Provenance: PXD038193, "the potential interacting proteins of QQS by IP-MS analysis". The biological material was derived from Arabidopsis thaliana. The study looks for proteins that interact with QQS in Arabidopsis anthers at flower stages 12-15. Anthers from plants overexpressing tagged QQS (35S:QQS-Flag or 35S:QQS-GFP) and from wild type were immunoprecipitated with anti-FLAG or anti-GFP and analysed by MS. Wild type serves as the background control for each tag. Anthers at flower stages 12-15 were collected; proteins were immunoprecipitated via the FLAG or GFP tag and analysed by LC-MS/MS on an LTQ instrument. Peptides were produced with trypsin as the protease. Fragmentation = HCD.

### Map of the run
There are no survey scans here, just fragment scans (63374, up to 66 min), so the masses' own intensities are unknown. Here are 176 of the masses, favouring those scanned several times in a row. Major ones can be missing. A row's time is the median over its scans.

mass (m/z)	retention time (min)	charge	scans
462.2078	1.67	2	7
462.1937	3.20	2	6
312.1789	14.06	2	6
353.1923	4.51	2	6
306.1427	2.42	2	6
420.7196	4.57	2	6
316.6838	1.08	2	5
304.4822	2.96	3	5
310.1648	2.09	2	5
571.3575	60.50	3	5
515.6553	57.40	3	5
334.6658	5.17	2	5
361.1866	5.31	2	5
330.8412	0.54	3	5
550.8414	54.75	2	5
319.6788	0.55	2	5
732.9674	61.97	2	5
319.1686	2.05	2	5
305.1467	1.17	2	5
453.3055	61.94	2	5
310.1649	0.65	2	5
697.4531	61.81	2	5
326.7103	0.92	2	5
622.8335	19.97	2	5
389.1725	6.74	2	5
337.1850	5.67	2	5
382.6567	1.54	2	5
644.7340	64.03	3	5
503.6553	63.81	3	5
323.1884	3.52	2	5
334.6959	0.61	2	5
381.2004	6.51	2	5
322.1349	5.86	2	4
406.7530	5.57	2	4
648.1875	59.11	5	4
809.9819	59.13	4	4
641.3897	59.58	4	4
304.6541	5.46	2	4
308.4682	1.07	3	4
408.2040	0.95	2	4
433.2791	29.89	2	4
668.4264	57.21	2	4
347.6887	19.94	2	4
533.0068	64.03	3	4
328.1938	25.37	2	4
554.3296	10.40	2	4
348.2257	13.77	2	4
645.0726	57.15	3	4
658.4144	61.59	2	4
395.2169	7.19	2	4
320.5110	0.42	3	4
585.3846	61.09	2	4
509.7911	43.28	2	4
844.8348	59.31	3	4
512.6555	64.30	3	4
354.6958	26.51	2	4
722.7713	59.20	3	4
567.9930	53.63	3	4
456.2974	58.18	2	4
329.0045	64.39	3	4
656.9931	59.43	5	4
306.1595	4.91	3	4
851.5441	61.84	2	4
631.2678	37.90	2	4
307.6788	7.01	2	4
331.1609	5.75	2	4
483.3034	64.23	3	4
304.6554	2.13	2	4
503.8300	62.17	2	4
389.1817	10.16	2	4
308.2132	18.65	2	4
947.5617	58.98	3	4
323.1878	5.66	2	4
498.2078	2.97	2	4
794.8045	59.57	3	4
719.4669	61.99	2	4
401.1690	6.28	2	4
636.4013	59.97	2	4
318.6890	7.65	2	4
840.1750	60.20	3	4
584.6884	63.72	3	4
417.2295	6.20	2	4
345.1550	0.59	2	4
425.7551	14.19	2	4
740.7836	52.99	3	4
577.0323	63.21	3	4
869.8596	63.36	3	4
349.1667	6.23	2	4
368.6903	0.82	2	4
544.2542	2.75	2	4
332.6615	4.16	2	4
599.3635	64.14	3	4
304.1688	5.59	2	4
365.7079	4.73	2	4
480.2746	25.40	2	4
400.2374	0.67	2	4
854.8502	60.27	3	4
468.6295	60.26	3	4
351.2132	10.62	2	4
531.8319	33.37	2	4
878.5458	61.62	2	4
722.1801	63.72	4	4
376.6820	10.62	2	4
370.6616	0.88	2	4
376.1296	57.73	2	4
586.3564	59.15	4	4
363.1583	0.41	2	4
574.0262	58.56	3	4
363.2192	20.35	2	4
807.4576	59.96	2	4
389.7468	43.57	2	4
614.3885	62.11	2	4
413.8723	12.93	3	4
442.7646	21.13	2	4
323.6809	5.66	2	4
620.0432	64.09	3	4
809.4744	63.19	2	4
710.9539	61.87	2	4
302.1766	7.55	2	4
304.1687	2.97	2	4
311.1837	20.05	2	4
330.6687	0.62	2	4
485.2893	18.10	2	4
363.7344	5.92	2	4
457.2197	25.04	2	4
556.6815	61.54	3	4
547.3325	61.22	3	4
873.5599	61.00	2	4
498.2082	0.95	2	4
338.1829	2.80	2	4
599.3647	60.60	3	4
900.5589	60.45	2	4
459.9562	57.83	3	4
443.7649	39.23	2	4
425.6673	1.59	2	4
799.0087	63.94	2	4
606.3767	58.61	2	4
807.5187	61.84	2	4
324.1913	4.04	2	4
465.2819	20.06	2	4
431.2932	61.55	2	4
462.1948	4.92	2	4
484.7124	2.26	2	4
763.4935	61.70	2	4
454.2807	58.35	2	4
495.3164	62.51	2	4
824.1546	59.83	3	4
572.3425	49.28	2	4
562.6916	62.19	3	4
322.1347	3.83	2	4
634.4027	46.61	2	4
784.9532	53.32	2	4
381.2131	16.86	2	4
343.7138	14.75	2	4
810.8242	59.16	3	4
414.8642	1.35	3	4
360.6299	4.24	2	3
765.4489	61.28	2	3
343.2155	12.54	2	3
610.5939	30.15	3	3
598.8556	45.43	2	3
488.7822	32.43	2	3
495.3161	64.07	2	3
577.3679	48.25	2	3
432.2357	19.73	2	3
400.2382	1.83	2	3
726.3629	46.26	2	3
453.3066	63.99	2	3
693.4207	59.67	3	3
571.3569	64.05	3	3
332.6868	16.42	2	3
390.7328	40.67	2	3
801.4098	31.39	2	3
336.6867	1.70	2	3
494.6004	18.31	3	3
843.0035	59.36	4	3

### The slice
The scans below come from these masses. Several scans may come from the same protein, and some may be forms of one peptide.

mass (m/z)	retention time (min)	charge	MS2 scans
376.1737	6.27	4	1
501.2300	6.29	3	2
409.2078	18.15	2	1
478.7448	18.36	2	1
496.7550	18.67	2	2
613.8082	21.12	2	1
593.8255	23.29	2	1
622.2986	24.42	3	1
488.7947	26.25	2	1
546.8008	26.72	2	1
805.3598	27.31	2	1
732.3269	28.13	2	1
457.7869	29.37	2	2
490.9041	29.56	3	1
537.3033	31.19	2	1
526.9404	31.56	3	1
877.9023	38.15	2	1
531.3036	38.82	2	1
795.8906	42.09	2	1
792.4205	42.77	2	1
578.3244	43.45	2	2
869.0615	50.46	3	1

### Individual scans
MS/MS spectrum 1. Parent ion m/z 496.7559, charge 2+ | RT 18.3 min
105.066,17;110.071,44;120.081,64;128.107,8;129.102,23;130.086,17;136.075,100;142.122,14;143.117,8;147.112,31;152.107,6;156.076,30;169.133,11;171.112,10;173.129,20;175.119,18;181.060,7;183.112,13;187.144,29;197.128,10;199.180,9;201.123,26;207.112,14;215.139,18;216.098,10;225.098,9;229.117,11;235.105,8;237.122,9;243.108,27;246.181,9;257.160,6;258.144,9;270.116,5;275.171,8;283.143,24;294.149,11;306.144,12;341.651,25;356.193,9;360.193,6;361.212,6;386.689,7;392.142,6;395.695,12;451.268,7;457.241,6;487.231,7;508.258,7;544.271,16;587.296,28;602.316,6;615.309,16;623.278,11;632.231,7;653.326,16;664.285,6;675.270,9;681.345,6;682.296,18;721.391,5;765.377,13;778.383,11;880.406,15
Peptide candidates: {"LTYASTLSH": "99%"}
Protein: DNA-directed RNA polymerase II subunit 2 (NRPB2, P38420)
Ion assignments: immonium H 110.071 | immonium Y 136.075 | y1+ 156.076 | a2+ 187.144 | b2-H2O+ 197.128 | b2+ 215.139 | y2-H2O+ 225.098 | y2+ 243.108 | y3+ 356.193 | b3-H2O+ 360.193 | y4+ 457.241 | y5+ 544.271 | y6+ 615.309

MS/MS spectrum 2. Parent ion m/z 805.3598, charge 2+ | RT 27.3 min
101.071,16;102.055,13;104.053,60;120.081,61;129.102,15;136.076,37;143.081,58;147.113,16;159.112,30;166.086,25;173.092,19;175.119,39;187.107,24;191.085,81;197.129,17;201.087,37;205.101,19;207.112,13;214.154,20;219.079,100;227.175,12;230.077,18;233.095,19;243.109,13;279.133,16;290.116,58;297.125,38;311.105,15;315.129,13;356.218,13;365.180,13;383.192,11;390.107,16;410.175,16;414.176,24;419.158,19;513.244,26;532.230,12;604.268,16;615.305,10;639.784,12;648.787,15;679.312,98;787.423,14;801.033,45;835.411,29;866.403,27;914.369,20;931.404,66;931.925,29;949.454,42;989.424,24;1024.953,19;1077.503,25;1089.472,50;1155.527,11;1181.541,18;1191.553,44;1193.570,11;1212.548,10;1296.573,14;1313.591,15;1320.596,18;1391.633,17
Peptide candidates: {"SMAENQNRPPSTMF": "99%"}
Protein: DNA-directed RNA polymerase II subunit 2 (NRPB2, P38420)
Ion assignments: immonium Q 101.071 | immonium E 102.055 | immonium M 104.053 | immonium F 120.081 | y1+ 166.086 | internal-AE-CO 173.092 | a2+ 191.085 | internal-AE 201.087 | internal-TM-CO 205.101 | b2+ 219.079 | internal-TM 233.095 | internal-NQ 243.109 | b3+ 290.116 | y2+ 297.125 | internal-AEN 315.129 | internal-PPST 383.192 | b4+ 419.158 | b12-NH3++ 648.787 | y6+ 679.312 | y7+ 835.411 | b8-NH3+ 914.369 | b8+ 931.404 | y8+ 949.454 | y9+ 1077.503 | y10+ 1191.553 | b11+ 1212.548 | b12+ 1313.591 | y11+ 1320.596 | y12+ 1391.633

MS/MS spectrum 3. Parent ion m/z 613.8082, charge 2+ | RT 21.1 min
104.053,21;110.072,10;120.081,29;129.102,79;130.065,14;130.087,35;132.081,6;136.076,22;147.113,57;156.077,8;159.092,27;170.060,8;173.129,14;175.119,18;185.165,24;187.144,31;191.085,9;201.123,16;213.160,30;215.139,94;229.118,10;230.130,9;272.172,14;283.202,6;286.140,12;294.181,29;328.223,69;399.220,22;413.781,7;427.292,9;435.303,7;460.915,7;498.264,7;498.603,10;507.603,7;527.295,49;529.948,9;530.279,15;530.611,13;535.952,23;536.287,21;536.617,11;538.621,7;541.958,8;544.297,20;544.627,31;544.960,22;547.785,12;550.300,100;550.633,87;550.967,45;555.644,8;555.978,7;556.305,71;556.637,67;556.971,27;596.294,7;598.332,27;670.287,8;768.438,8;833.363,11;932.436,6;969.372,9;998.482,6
Peptide candidates: {"LDDDGLAPPGTR": "90%"}
Protein: DNA-directed RNA polymerase II subunit 2 (NRPB2, P38420)
Ion assignments: y1+ 175.119 | a2+ 201.123 | b2+ 229.118 | y5+ 527.295 | y6+ 598.332 | y8+ 768.438 | y10+ 998.482

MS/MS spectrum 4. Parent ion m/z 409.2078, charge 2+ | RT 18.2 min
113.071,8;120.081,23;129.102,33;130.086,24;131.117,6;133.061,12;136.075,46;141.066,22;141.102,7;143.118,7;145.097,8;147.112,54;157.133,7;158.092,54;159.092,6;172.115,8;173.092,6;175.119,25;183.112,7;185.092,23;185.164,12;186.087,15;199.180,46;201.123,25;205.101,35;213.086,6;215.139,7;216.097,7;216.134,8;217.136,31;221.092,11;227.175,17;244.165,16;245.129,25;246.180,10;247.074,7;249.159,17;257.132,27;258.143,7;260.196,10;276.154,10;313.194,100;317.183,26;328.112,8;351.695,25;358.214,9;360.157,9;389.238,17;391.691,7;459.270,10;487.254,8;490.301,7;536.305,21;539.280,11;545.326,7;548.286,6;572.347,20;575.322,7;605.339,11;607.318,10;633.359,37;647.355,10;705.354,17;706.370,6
Peptide candidates: {"DPDMLVK": "90%"}
Protein: DNA-directed RNA polymerase II subunit 2 (NRPB2, P38420)
Ion assignments: y1-H2O+ 129.102 | y1-NH3+ 130.086 | y1+ 147.112 | a2+ 185.092 | b2+ 213.086 | y2+ 246.180 | b3+ 328.112 | y6++ 351.695 | y4+ 490.301

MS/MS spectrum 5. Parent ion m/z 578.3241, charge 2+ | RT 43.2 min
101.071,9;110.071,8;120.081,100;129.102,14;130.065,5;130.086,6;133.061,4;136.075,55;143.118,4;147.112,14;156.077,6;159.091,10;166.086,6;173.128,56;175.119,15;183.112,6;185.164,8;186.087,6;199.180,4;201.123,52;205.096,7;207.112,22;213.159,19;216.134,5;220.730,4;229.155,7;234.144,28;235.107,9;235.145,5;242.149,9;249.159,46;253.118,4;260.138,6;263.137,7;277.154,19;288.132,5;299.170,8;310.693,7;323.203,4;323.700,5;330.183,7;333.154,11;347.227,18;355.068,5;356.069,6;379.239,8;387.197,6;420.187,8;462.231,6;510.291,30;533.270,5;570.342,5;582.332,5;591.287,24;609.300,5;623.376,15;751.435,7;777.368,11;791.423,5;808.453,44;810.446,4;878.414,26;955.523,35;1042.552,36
Peptide candidates: {"ISFGQIYLSK": "99%"}
Protein: DNA-directed RNA polymerase II subunit 2 (NRPB2, P38420)
Ion assignments: immonium Q 101.071 | immonium F 120.081 | y1-H2O+ 129.102 | y1-NH3+ 130.086 | immonium Y 136.075 | y1+ 147.112 | a2+ 173.128 | b2-H2O+ 183.112 | internal-GQ 186.087 | b2+ 201.123 | internal-FG 205.096 | internal-SF-CO 207.112 | y2-H2O+ 216.134 | y2+ 234.144 | internal-SF 235.107 | internal-QI 242.149 | internal-IY-CO 249.159 | internal-IY 277.154 | internal-GQI 299.170 | b3-H2O+ 330.183 | internal-FGQ 333.154 | y3+ 347.227 | b4-H2O+ 387.197 | internal-SFGQ 420.187 | internal-GQIY 462.231 | y4+ 510.291 | b5+ 533.270 | y5+ 623.376 | y6+ 751.435 | y7+ 808.453 | y8+ 955.523 | y9+ 1042.552

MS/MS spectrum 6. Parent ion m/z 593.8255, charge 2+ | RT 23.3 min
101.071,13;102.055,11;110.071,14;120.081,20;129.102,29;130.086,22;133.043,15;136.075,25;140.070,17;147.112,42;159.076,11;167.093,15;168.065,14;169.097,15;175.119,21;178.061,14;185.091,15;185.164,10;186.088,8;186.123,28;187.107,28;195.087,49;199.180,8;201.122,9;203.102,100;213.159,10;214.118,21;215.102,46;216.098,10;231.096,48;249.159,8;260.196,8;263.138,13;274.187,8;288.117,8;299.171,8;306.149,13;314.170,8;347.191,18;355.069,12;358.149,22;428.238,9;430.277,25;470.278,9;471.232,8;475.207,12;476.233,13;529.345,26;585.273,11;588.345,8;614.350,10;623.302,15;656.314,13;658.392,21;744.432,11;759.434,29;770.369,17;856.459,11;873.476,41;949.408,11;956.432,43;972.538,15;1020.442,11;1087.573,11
Peptide candidates: {"VDVNTEVGVVR": "99%"}
Protein: DNA-directed RNA polymerase II subunit 2 (NRPB2, P38420)
Ion assignments: immonium E 102.055 | y1+ 175.119 | a2+ 187.107 | b2+ 215.102 | y2+ 274.187 | b3+ 314.170 | y8-H2O++ 428.238 | y4+ 430.277 | y5+ 529.345 | y6+ 658.392 | y7+ 759.434 | y8+ 873.476 | y9+ 972.538 | y10+ 1087.573
Another precursor seems to contribute: TEGEFFEAEK/2 at m/z 593.77, with y1+ 147.112 | b2+ 231.096 | b3+ 288.117 | y3+ 347.191 | y4+ 476.233 | y5+ 623.302 | y6+ 770.369 | y8+ 956.432

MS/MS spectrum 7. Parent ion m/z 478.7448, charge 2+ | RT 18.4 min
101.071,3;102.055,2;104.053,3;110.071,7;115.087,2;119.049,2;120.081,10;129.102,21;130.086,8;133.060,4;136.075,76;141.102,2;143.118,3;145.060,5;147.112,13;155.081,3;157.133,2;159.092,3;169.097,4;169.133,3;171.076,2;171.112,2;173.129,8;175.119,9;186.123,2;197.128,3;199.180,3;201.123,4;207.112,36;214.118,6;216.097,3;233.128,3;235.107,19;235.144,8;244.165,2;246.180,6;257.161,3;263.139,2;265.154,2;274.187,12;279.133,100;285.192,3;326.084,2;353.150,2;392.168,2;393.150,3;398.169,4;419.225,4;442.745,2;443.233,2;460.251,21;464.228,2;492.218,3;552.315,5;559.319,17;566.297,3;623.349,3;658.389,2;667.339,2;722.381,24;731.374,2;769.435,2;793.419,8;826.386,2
Peptide candidates: {"YAYVGEVR": "99%"}
Protein: DNA-directed RNA polymerase II subunit 2 (NRPB2, P38420)
Ion assignments: immonium E 102.055 | immonium Y 136.075 | y1+ 175.119 | a2+ 207.112 | b2+ 235.107 | internal-YV-CO 235.144 | y2-NH3+ 257.161 | internal-YV 263.139 | y2+ 274.187 | b3+ 398.169 | y4+ 460.251 | y5+ 559.319 | y6+ 722.381 | y7+ 793.419

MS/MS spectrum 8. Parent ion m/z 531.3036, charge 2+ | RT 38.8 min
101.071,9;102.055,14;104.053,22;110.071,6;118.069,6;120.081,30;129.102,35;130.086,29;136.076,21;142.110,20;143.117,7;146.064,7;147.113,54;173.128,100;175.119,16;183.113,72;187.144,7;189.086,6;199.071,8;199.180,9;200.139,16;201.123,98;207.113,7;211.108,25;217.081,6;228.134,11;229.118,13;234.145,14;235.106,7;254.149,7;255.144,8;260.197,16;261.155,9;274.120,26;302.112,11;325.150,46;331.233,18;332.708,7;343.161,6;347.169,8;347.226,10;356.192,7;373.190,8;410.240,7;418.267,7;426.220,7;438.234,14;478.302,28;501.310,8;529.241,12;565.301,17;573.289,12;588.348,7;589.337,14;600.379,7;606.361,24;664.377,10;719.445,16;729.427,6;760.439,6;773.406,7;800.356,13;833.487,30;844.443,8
Peptide candidates: {"EVNLQFAIK": "99%"}
Protein: DNA-directed RNA polymerase II subunit 2 (NRPB2, P38420)
Ion assignments: immonium Q 101.071 | a1+ 102.055 | immonium F 120.081 | y1-H2O+ 129.102 | y1-NH3+ 130.086 | y1+ 147.113 | internal-NL-CO 200.139 | a2+ 201.123 | b2-H2O+ 211.108 | internal-NL 228.134 | b2+ 229.118 | y2+ 260.197 | b3-H2O+ 325.150 | y3+ 331.233 | b3+ 343.161 | internal-QFA 347.169 | internal-NLQ 356.192 | b4-H2O+ 438.234 | y4+ 478.302 | y5-NH3+ 589.337 | y5+ 606.361 | y6+ 719.445 | y7+ 833.487
Another precursor seems to contribute: LPSAC(cam)VGDMVM(ox)ATVK/3 at m/z 532.26, with y3+ 347.226 | y4+ 418.267 | b5+ 529.241 | y5+ 565.301 | b8+ 800.356

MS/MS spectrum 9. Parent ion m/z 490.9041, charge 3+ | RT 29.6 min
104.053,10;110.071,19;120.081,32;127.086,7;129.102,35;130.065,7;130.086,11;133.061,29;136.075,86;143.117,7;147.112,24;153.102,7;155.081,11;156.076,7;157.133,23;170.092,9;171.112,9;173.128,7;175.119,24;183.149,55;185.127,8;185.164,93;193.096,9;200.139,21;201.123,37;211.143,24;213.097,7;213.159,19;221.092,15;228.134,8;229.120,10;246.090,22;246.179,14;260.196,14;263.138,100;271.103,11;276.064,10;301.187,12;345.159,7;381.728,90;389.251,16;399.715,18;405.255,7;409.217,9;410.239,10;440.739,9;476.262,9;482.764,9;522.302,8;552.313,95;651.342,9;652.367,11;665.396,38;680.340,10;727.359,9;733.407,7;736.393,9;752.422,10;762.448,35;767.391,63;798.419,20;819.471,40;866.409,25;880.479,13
Peptide candidates: {"DC(cam)MIAHGAAHFLK": "90%"}
Protein: DNA-directed RNA polymerase II subunit 2 (NRPB2, P38420)
Ion assignments: immonium M 104.053 | immonium H 110.071 | immonium F 120.081 | y1-H2O+ 129.102 | y1-NH3+ 130.086 | y1+ 147.112 | y2+ 260.196 | b2+ 276.064 | y8++ 440.739 | y9++ 476.262 | y8+ 880.479
Another precursor seems to contribute: YGPIYTLR/2 at m/z 491.77, with y1+ 175.119 | b2+ 221.092 | y3+ 389.251 | y4+ 552.313 | y5+ 665.396 | y6+ 762.448 | y7+ 819.471

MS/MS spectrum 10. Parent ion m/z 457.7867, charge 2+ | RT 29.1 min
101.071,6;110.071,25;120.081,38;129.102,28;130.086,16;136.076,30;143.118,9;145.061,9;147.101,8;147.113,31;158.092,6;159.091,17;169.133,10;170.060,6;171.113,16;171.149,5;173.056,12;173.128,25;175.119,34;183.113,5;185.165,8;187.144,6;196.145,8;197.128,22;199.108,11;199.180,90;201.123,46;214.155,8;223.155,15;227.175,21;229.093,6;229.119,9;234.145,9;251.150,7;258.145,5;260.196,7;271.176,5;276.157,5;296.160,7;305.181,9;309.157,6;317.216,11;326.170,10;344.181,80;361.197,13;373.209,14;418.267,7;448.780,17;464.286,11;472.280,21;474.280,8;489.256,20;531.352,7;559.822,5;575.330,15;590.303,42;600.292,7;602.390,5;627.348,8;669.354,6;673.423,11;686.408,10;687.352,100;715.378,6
Peptide candidates: {"QLAALLASK": "99%"}
Protein: 26S proteasome non-ATPase regulatory subunit 1 homolog B (RPN2B, Q9MAT0)
Ion assignments: a1+ 101.071 | y1-H2O+ 129.102 | y1-NH3+ 130.086 | y1+ 147.113 | y4-NH3++ 201.123 | a2+ 214.155 | y2+ 234.145 | b3-NH3+ 296.160 | y3+ 305.181 | y4+ 418.267 | precursor-H2O++ 448.780 | y5+ 531.352 | y6+ 602.390 | y7+ 673.423

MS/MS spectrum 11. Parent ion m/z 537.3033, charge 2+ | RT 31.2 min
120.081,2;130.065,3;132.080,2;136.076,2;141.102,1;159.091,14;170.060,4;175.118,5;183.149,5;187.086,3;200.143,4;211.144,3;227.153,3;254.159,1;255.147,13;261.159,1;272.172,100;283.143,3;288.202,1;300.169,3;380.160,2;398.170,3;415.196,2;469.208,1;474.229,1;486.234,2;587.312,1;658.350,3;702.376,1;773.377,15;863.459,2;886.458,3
Peptide candidates: unknown

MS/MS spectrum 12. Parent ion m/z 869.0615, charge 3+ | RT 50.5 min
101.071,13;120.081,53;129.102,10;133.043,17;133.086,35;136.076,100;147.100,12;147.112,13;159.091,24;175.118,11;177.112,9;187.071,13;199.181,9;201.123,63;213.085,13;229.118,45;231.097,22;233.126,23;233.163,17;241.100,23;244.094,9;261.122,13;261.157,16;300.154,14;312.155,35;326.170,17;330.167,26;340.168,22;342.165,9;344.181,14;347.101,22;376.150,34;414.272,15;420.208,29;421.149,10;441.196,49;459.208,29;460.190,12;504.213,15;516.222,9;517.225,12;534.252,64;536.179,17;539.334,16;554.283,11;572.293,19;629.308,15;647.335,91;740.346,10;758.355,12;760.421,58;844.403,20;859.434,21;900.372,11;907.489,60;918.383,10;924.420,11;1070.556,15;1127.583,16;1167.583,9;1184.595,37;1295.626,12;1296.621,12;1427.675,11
Peptide candidates: {"DLTELGEC(cam)PYDQGGYFIINGSEK": "99%"}
Protein: DNA-directed RNA polymerase II subunit 2 (NRPB2, P38420)
Ion assignments: immonium Q 101.071 | immonium F 120.081 | y1-H2O+ 129.102 | immonium C(cam) 133.043 | immonium Y 136.076 | y1+ 147.112 | internal-GE 187.071 | a2+ 201.123 | internal-TE-H2O 213.085 | b2+ 229.118 | internal-TE 231.097 | internal-PY-CO 233.126 | internal-DQ 244.094 | internal-PY 261.122 | internal-ELG 300.154 | b3-H2O+ 312.155 | internal-LTE-H2O 326.170 | b3+ 330.167 | internal-LTE 344.181 | internal-GEC(cam) 347.101 | internal-PYD 376.150 | y4+ 420.208 | b4-H2O+ 441.196 | b4+ 459.208 | y5-NH3+ 517.225 | y5+ 534.252 | internal-C(cam)PYD 536.179 | b5-H2O+ 554.283 | b5+ 572.293 | b6+ 629.308 | y6+ 647.335 | b7-H2O+ 740.346 | b7+ 758.355 | y7+ 760.421 | y15++ 844.403 | b8-H2O+ 900.372 | y8+ 907.489 | b8+ 918.383 | y16++ 924.420 | y9+ 1070.556 | y10+ 1127.583 | y11+ 1184.595 | y12-NH3+ 1295.626 | y12-NH3+ isotope 1296.621 | y13+ 1427.675

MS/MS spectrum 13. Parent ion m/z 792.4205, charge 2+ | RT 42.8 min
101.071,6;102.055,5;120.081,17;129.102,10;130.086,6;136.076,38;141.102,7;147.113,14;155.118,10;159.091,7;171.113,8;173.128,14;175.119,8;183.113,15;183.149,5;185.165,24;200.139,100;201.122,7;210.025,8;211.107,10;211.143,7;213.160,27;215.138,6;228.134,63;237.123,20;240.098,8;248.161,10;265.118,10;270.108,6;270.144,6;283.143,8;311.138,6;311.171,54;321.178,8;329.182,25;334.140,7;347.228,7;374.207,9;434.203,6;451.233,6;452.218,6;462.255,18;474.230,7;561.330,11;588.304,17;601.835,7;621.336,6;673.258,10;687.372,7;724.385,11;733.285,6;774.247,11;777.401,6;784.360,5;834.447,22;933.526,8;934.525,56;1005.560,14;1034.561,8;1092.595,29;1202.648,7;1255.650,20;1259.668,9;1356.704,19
Peptide candidates: {"NLTYSAPLYVDVTK": "99%"}
Protein: DNA-directed RNA polymerase II subunit 2 (NRPB2, P38420)
Ion assignments: y1-H2O+ 129.102 | y1-NH3+ 130.086 | immonium Y 136.076 | y1+ 147.113 | internal-VT-CO 173.128 | internal-VT-H2O 183.113 | internal-PL-CO 183.149 | a2+ 200.139 | internal-VT 201.122 | b2-NH3+ 211.107 | internal-PL 211.143 | internal-LT 215.138 | b2+ 228.134 | internal-TY-CO 237.123 | y2+ 248.161 | internal-TY 265.118 | b3-H2O+ 311.171 | b3+ 329.182 | y3+ 347.228 | internal-PLY 374.207 | y4+ 462.255 | b4-H2O+ 474.230 | internal-PLYVD 588.304 | internal-PLYVDV 687.372 | y6+ 724.385 | y8+ 934.525 | y9+ 1005.560 | y10+ 1092.595 | y11+ 1255.650 | y12+ 1356.704

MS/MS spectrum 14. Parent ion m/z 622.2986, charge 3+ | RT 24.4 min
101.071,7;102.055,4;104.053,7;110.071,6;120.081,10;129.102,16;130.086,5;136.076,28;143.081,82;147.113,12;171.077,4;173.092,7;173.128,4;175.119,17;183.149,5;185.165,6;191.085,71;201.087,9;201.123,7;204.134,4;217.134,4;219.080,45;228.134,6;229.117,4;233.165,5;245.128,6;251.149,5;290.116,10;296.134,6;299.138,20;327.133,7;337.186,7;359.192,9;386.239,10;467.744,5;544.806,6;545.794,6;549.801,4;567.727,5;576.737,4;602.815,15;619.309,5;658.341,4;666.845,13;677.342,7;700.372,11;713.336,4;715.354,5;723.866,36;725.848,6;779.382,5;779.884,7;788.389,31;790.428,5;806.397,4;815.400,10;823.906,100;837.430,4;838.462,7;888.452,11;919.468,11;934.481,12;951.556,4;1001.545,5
Relative to scan 2, the neutral mass is about 255.17 Da heavier. Shared peaks include scan 2's b2+ and b3+. Shifted by that mass: that scan's y6+ to 934.481 (y8+ here).
Peptide candidates: {"SMAENQNRPPSTMFVR": "99%"}
Protein: DNA-directed RNA polymerase II subunit 2 (NRPB2, P38420)
Ion assignments: immonium Q 101.071 | immonium E 102.055 | immonium M 104.053 | immonium F 120.081 | internal-AE-CO 173.092 | y1+ 175.119 | a2+ 191.085 | internal-AE 201.087 | b2+ 219.080 | b3+ 290.116 | y8++ 467.744 | y9++ 545.794 | y10++ 602.815 | y11++ 666.845 | y12-NH3++ 715.354 | y12++ 723.866 | y13-H2O++ 779.382 | y13-H2O++ isotope 779.884 | y13++ 788.389 | y14-NH3++ 815.400 | y14++ 823.906 | y7+ 837.430 | y8+ 934.481

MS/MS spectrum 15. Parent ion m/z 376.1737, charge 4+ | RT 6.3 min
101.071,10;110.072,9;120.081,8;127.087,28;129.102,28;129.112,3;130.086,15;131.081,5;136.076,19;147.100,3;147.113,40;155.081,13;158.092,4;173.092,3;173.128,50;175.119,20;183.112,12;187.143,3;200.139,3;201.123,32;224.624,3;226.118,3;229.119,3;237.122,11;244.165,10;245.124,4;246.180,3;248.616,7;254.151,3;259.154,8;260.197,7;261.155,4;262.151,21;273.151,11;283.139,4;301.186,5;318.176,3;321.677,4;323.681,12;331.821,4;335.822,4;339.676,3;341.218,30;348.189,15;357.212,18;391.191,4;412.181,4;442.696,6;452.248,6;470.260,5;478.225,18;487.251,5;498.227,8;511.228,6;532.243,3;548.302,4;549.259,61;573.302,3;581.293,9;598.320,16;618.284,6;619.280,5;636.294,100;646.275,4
Peptide candidates: {"RPEDDRDHYGNK": "99%"}
Protein: DNA-directed RNA polymerase II subunit 2 (NRPB2, P38420)
Ion assignments: immonium H 110.072 | y1-H2O+ 129.102 | a1+ 129.112 | y1-NH3+ 130.086 | y2++ 131.081 | immonium Y 136.076 | y1+ 147.113 | y2+ 261.155 | y3+ 318.176 | b7++ 442.696 | b4+ 498.227 | b8++ 511.228
Another precursor seems to contribute: GPQEPPK/2 at m/z 376.70, with b2+ 155.081 | y2+ 244.165 | b3+ 283.139 | y3+ 341.218 | b4+ 412.181 | y4+ 470.260 | y5+ 598.320

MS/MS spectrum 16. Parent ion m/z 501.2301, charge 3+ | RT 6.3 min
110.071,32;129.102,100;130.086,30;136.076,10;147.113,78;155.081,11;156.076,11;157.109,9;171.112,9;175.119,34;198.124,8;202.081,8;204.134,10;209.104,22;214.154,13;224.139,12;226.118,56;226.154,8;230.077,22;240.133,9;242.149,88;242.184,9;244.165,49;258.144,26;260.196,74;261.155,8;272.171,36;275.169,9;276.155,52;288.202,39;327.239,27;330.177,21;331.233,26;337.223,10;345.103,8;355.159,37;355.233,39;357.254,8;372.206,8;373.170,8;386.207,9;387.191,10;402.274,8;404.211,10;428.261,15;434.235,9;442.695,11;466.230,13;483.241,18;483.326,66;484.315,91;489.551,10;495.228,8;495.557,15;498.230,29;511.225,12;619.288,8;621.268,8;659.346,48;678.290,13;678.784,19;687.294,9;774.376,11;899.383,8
Same neutral mass as scan 15, in a different charge state and at about the same time. Shared peaks include scan 15's b4+, b7++, b8++, y1+ and y2+.
Peptide candidates: {"RPEDDRDHYGNK": "90%"}
Protein: DNA-directed RNA polymerase II subunit 2 (NRPB2, P38420)
Ion assignments: immonium H 110.071 | y1-H2O+ 129.102 | y1-NH3+ 130.086 | immonium Y 136.076 | y1+ 147.113 | y2+ 261.155 | b7++ 442.695 | precursor-H2O+++ 495.228 | precursor-NH3+++ 495.557 | b4+ 498.230 | b8++ 511.225 | b10++ 621.268 | b11++ 678.290

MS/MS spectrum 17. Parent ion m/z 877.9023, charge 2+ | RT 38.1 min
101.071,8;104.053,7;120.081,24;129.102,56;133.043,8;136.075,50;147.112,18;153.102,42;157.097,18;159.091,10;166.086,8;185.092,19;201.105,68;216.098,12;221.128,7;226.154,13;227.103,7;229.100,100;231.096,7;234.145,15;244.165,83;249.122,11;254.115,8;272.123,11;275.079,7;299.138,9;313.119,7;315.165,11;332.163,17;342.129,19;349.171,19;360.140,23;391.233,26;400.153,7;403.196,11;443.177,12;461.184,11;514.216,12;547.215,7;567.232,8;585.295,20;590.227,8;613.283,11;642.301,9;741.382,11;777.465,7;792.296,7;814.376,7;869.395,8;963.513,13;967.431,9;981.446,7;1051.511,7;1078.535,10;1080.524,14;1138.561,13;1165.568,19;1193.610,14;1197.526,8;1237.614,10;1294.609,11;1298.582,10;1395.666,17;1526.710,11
Peptide candidates: {"PMMTESDGETATLFPK": "99%"}
Protein: DNA-directed RNA polymerase II subunit 2 (NRPB2, P38420)
Ion assignments: immonium M 104.053 | immonium F 120.081 | y1-H2O+ 129.102 | y1+ 147.112 | a2+ 201.105 | y2-H2O+ 226.154 | b2+ 229.100 | internal-TE 231.096 | y2+ 244.165 | b3-H2O+ 342.129 | b3+ 360.140 | y3+ 391.233 | b4-H2O+ 443.177 | b4+ 461.184 | b5+ 590.227 | y7+ 777.465 | b7+ 792.296 | precursor-NH3++ 869.395 | y9+ 963.513 | y10+ 1078.535 | y11+ 1165.568 | y12+ 1294.609 | y13+ 1395.666 | y14+ 1526.710

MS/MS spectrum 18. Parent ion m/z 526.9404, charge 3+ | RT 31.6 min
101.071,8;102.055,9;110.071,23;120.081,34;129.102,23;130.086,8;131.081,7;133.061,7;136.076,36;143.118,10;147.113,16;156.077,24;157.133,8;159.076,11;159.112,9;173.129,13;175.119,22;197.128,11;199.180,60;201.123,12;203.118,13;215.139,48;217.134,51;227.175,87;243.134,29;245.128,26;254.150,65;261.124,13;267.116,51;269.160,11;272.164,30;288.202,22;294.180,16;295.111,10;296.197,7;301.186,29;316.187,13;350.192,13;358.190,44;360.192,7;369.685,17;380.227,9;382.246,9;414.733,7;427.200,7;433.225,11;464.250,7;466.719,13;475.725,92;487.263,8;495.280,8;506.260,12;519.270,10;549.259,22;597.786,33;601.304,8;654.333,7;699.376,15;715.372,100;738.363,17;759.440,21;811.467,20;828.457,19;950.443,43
Peptide candidates: {"ASIIPFPDHNQSPR": "99%"}
Protein: DNA-directed RNA polymerase II subunit 2 (NRPB2, P38420)
Ion assignments: immonium Q 101.071 | immonium H 110.071 | immonium F 120.081 | a2+ 131.081 | b2+ 159.076 | y1+ 175.119 | b3-H2O+ 254.150 | b3+ 272.164 | y6++ 369.685 | y7++ 427.200 | y8-H2O++ 466.719 | y8++ 475.725 | y4+ 487.263 | y9++ 549.259 | y10++ 597.786 | y5+ 601.304 | y6+ 738.363 | y8+ 950.443

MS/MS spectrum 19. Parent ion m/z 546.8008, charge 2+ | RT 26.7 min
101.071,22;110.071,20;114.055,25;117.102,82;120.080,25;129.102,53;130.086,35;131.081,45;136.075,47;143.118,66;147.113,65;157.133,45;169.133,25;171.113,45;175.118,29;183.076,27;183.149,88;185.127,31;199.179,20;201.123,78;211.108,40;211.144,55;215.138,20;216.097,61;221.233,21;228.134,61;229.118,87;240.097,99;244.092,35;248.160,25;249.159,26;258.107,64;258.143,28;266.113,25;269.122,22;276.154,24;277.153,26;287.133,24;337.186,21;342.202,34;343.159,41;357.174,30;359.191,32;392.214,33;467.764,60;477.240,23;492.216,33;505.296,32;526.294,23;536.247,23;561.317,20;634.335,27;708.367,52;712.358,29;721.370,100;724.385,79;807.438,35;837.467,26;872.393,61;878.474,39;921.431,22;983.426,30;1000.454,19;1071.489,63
Compared with scan 13, the neutral mass is about 491.24 Da lighter. Shared peaks include that scan's y1+, y2+ and y6+.
Peptide candidates: {"SAPLYVDVTK": "95%"}
Protein: DNA-directed RNA polymerase II subunit 2 (NRPB2, P38420)
Ion assignments: y1-H2O+ 129.102 | y1-NH3+ 130.086 | a2+ 131.081 | immonium Y 136.075 | y1+ 147.113 | a3+ 228.134 | y2+ 248.160 | y8++ 467.764 | y5+ 561.317 | y6+ 724.385 | y7+ 837.467

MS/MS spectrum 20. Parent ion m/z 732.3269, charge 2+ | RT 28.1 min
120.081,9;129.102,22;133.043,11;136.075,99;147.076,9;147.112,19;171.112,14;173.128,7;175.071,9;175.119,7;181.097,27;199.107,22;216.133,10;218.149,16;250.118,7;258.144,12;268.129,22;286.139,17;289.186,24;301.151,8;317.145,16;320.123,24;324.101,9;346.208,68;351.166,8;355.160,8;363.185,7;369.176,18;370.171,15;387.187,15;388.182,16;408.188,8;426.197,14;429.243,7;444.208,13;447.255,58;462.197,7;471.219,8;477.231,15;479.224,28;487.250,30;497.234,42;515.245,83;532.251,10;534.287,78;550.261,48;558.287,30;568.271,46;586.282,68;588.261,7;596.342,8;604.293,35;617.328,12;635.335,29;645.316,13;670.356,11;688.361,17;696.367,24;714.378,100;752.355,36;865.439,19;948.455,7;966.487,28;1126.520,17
Peptide candidates: {"SSYC(cam)TLFQNSEK": "99%"}
Protein: DNA-directed RNA polymerase II subunit 2 (NRPB2, P38420)
Ion assignments: immonium F 120.081 | y1-H2O+ 129.102 | immonium C(cam) 133.043 | immonium Y 136.075 | a2+ 147.076 | y1+ 147.112 | b2+ 175.071 | y2-H2O+ 258.144 | b3-H2O+ 320.123 | y3+ 363.185 | y4+ 477.231 | y5-NH3+ 588.261 | y6+ 752.355 | y7+ 865.439 | y8+ 966.487 | y9+ 1126.520

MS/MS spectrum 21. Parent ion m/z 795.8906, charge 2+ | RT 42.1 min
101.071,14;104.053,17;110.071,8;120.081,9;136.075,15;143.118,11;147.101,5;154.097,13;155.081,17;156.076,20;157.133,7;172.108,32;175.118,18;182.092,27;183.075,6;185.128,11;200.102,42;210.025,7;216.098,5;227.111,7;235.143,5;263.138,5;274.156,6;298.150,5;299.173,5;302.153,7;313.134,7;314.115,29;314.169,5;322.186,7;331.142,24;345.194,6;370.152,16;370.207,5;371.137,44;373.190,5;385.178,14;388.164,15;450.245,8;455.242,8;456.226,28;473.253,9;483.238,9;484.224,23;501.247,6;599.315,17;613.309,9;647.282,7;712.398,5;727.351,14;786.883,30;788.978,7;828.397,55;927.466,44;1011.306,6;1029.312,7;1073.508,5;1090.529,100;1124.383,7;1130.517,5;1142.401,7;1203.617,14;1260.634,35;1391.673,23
Peptide candidates: {"QAMGIYVTNYQFR": "99%"}
Protein: DNA-directed RNA polymerase II subunit 2 (NRPB2, P38420)
Ion assignments: a1+ 101.071 | immonium M 104.053 | immonium F 120.081 | immonium Y 136.075 | a2+ 172.108 | y1+ 175.118 | b2-H2O+ 182.092 | b2-NH3+ 183.075 | b2+ 200.102 | internal-TN 216.098 | internal-YV-CO 235.143 | internal-YV 263.138 | internal-MGI 302.153 | b3-H2O+ 313.134 | b3-NH3+ 314.115 | y2+ 322.186 | b3+ 331.142 | b4-H2O+ 370.152 | b4-NH3+ 371.137 | internal-AMGI 373.190 | b4+ 388.164 | y3+ 450.245 | a5+ 473.253 | b5-H2O+ 483.238 | b5-NH3+ 484.224 | b5+ 501.247 | y4+ 613.309 | b6-NH3+ 647.282 | y5+ 727.351 | precursor-H2O++ 786.883 | y6+ 828.397 | y7+ 927.466 | y8-NH3+ 1073.508 | y8+ 1090.529 | y9+ 1203.617 | y10+ 1260.634 | y11+ 1391.673

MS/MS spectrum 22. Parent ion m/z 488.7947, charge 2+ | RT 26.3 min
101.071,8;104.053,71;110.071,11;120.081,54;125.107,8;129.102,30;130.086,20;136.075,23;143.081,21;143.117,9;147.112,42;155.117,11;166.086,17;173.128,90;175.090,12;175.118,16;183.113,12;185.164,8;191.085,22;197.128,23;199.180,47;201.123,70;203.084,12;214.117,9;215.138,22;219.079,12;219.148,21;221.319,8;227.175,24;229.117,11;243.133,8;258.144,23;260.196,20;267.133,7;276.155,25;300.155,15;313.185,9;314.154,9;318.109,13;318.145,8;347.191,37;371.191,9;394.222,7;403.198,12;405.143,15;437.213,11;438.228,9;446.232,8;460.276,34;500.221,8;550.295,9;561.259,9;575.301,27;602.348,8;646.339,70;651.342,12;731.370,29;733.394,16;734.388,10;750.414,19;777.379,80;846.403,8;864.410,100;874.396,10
Peptide candidates: {"LLVNVYQK": "95%"}
Protein: 26S proteasome non-ATPase regulatory subunit 1 homolog B (RPN2B, Q9MAT0)
Ion assignments: immonium Q 101.071 | y1-H2O+ 129.102 | y1-NH3+ 130.086 | immonium Y 136.075 | y1+ 147.112 | a2+ 199.180 | b2+ 227.175 | y2-NH3+ 258.144 | y3+ 438.228 | y5+ 651.342 | y6-NH3+ 733.394 | y6+ 750.414

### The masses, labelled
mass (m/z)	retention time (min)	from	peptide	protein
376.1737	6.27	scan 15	RPEDDRDHYGNK	NRPB2
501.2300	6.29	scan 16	RPEDDRDHYGNK	NRPB2
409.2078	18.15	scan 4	DPDMLVK	NRPB2
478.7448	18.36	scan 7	YAYVGEVR	NRPB2
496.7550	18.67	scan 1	LTYASTLSH	NRPB2
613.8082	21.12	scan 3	LDDDGLAPPGTR	NRPB2
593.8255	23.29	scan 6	VDVNTEVGVVR	NRPB2
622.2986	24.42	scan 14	SMAENQNRPPSTMFVR	NRPB2
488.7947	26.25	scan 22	LLVNVYQK	RPN2B
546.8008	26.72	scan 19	SAPLYVDVTK	NRPB2
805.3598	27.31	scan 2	SMAENQNRPPSTMF	NRPB2
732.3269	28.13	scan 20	SSYC(cam)TLFQNSEK	NRPB2
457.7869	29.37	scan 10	QLAALLASK	RPN2B
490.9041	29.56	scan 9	DC(cam)MIAHGAAHFLK	NRPB2
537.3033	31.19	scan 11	unassigned	-
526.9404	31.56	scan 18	ASIIPFPDHNQSPR	NRPB2
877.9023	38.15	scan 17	PMMTESDGETATLFPK	NRPB2
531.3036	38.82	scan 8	EVNLQFAIK	NRPB2
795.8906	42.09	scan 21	QAMGIYVTNYQFR	NRPB2
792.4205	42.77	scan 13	NLTYSAPLYVDVTK	NRPB2
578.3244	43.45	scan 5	ISFGQIYLSK	NRPB2
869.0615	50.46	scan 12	DLTELGEC(cam)PYDQGGYFIINGSEK	NRPB2

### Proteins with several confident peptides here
- Scans 1, 2, 3, 4, 5, 6, 7, 8, 9, 12, 13, 14, 15, 16, 17, 18, 19, 20 and 21: 18 peptides of DNA-directed RNA polymerase II subunit 2 (NRPB2, P38420). These scans cover residues 88-113, 119-132, 164-198, 222-245, 385-396, 433-441, 477-485, 583-589, 598-608, 716-729, 739-751, 856-867 and 1097-1109 of its 1188 residues.
- Scans 10 and 22: 2 peptides of 26S proteasome non-ATPase regulatory subunit 1 homolog B (RPN2B, Q9MAT0). These scans cover residues 64-72 and 204-211 of its 1001 residues.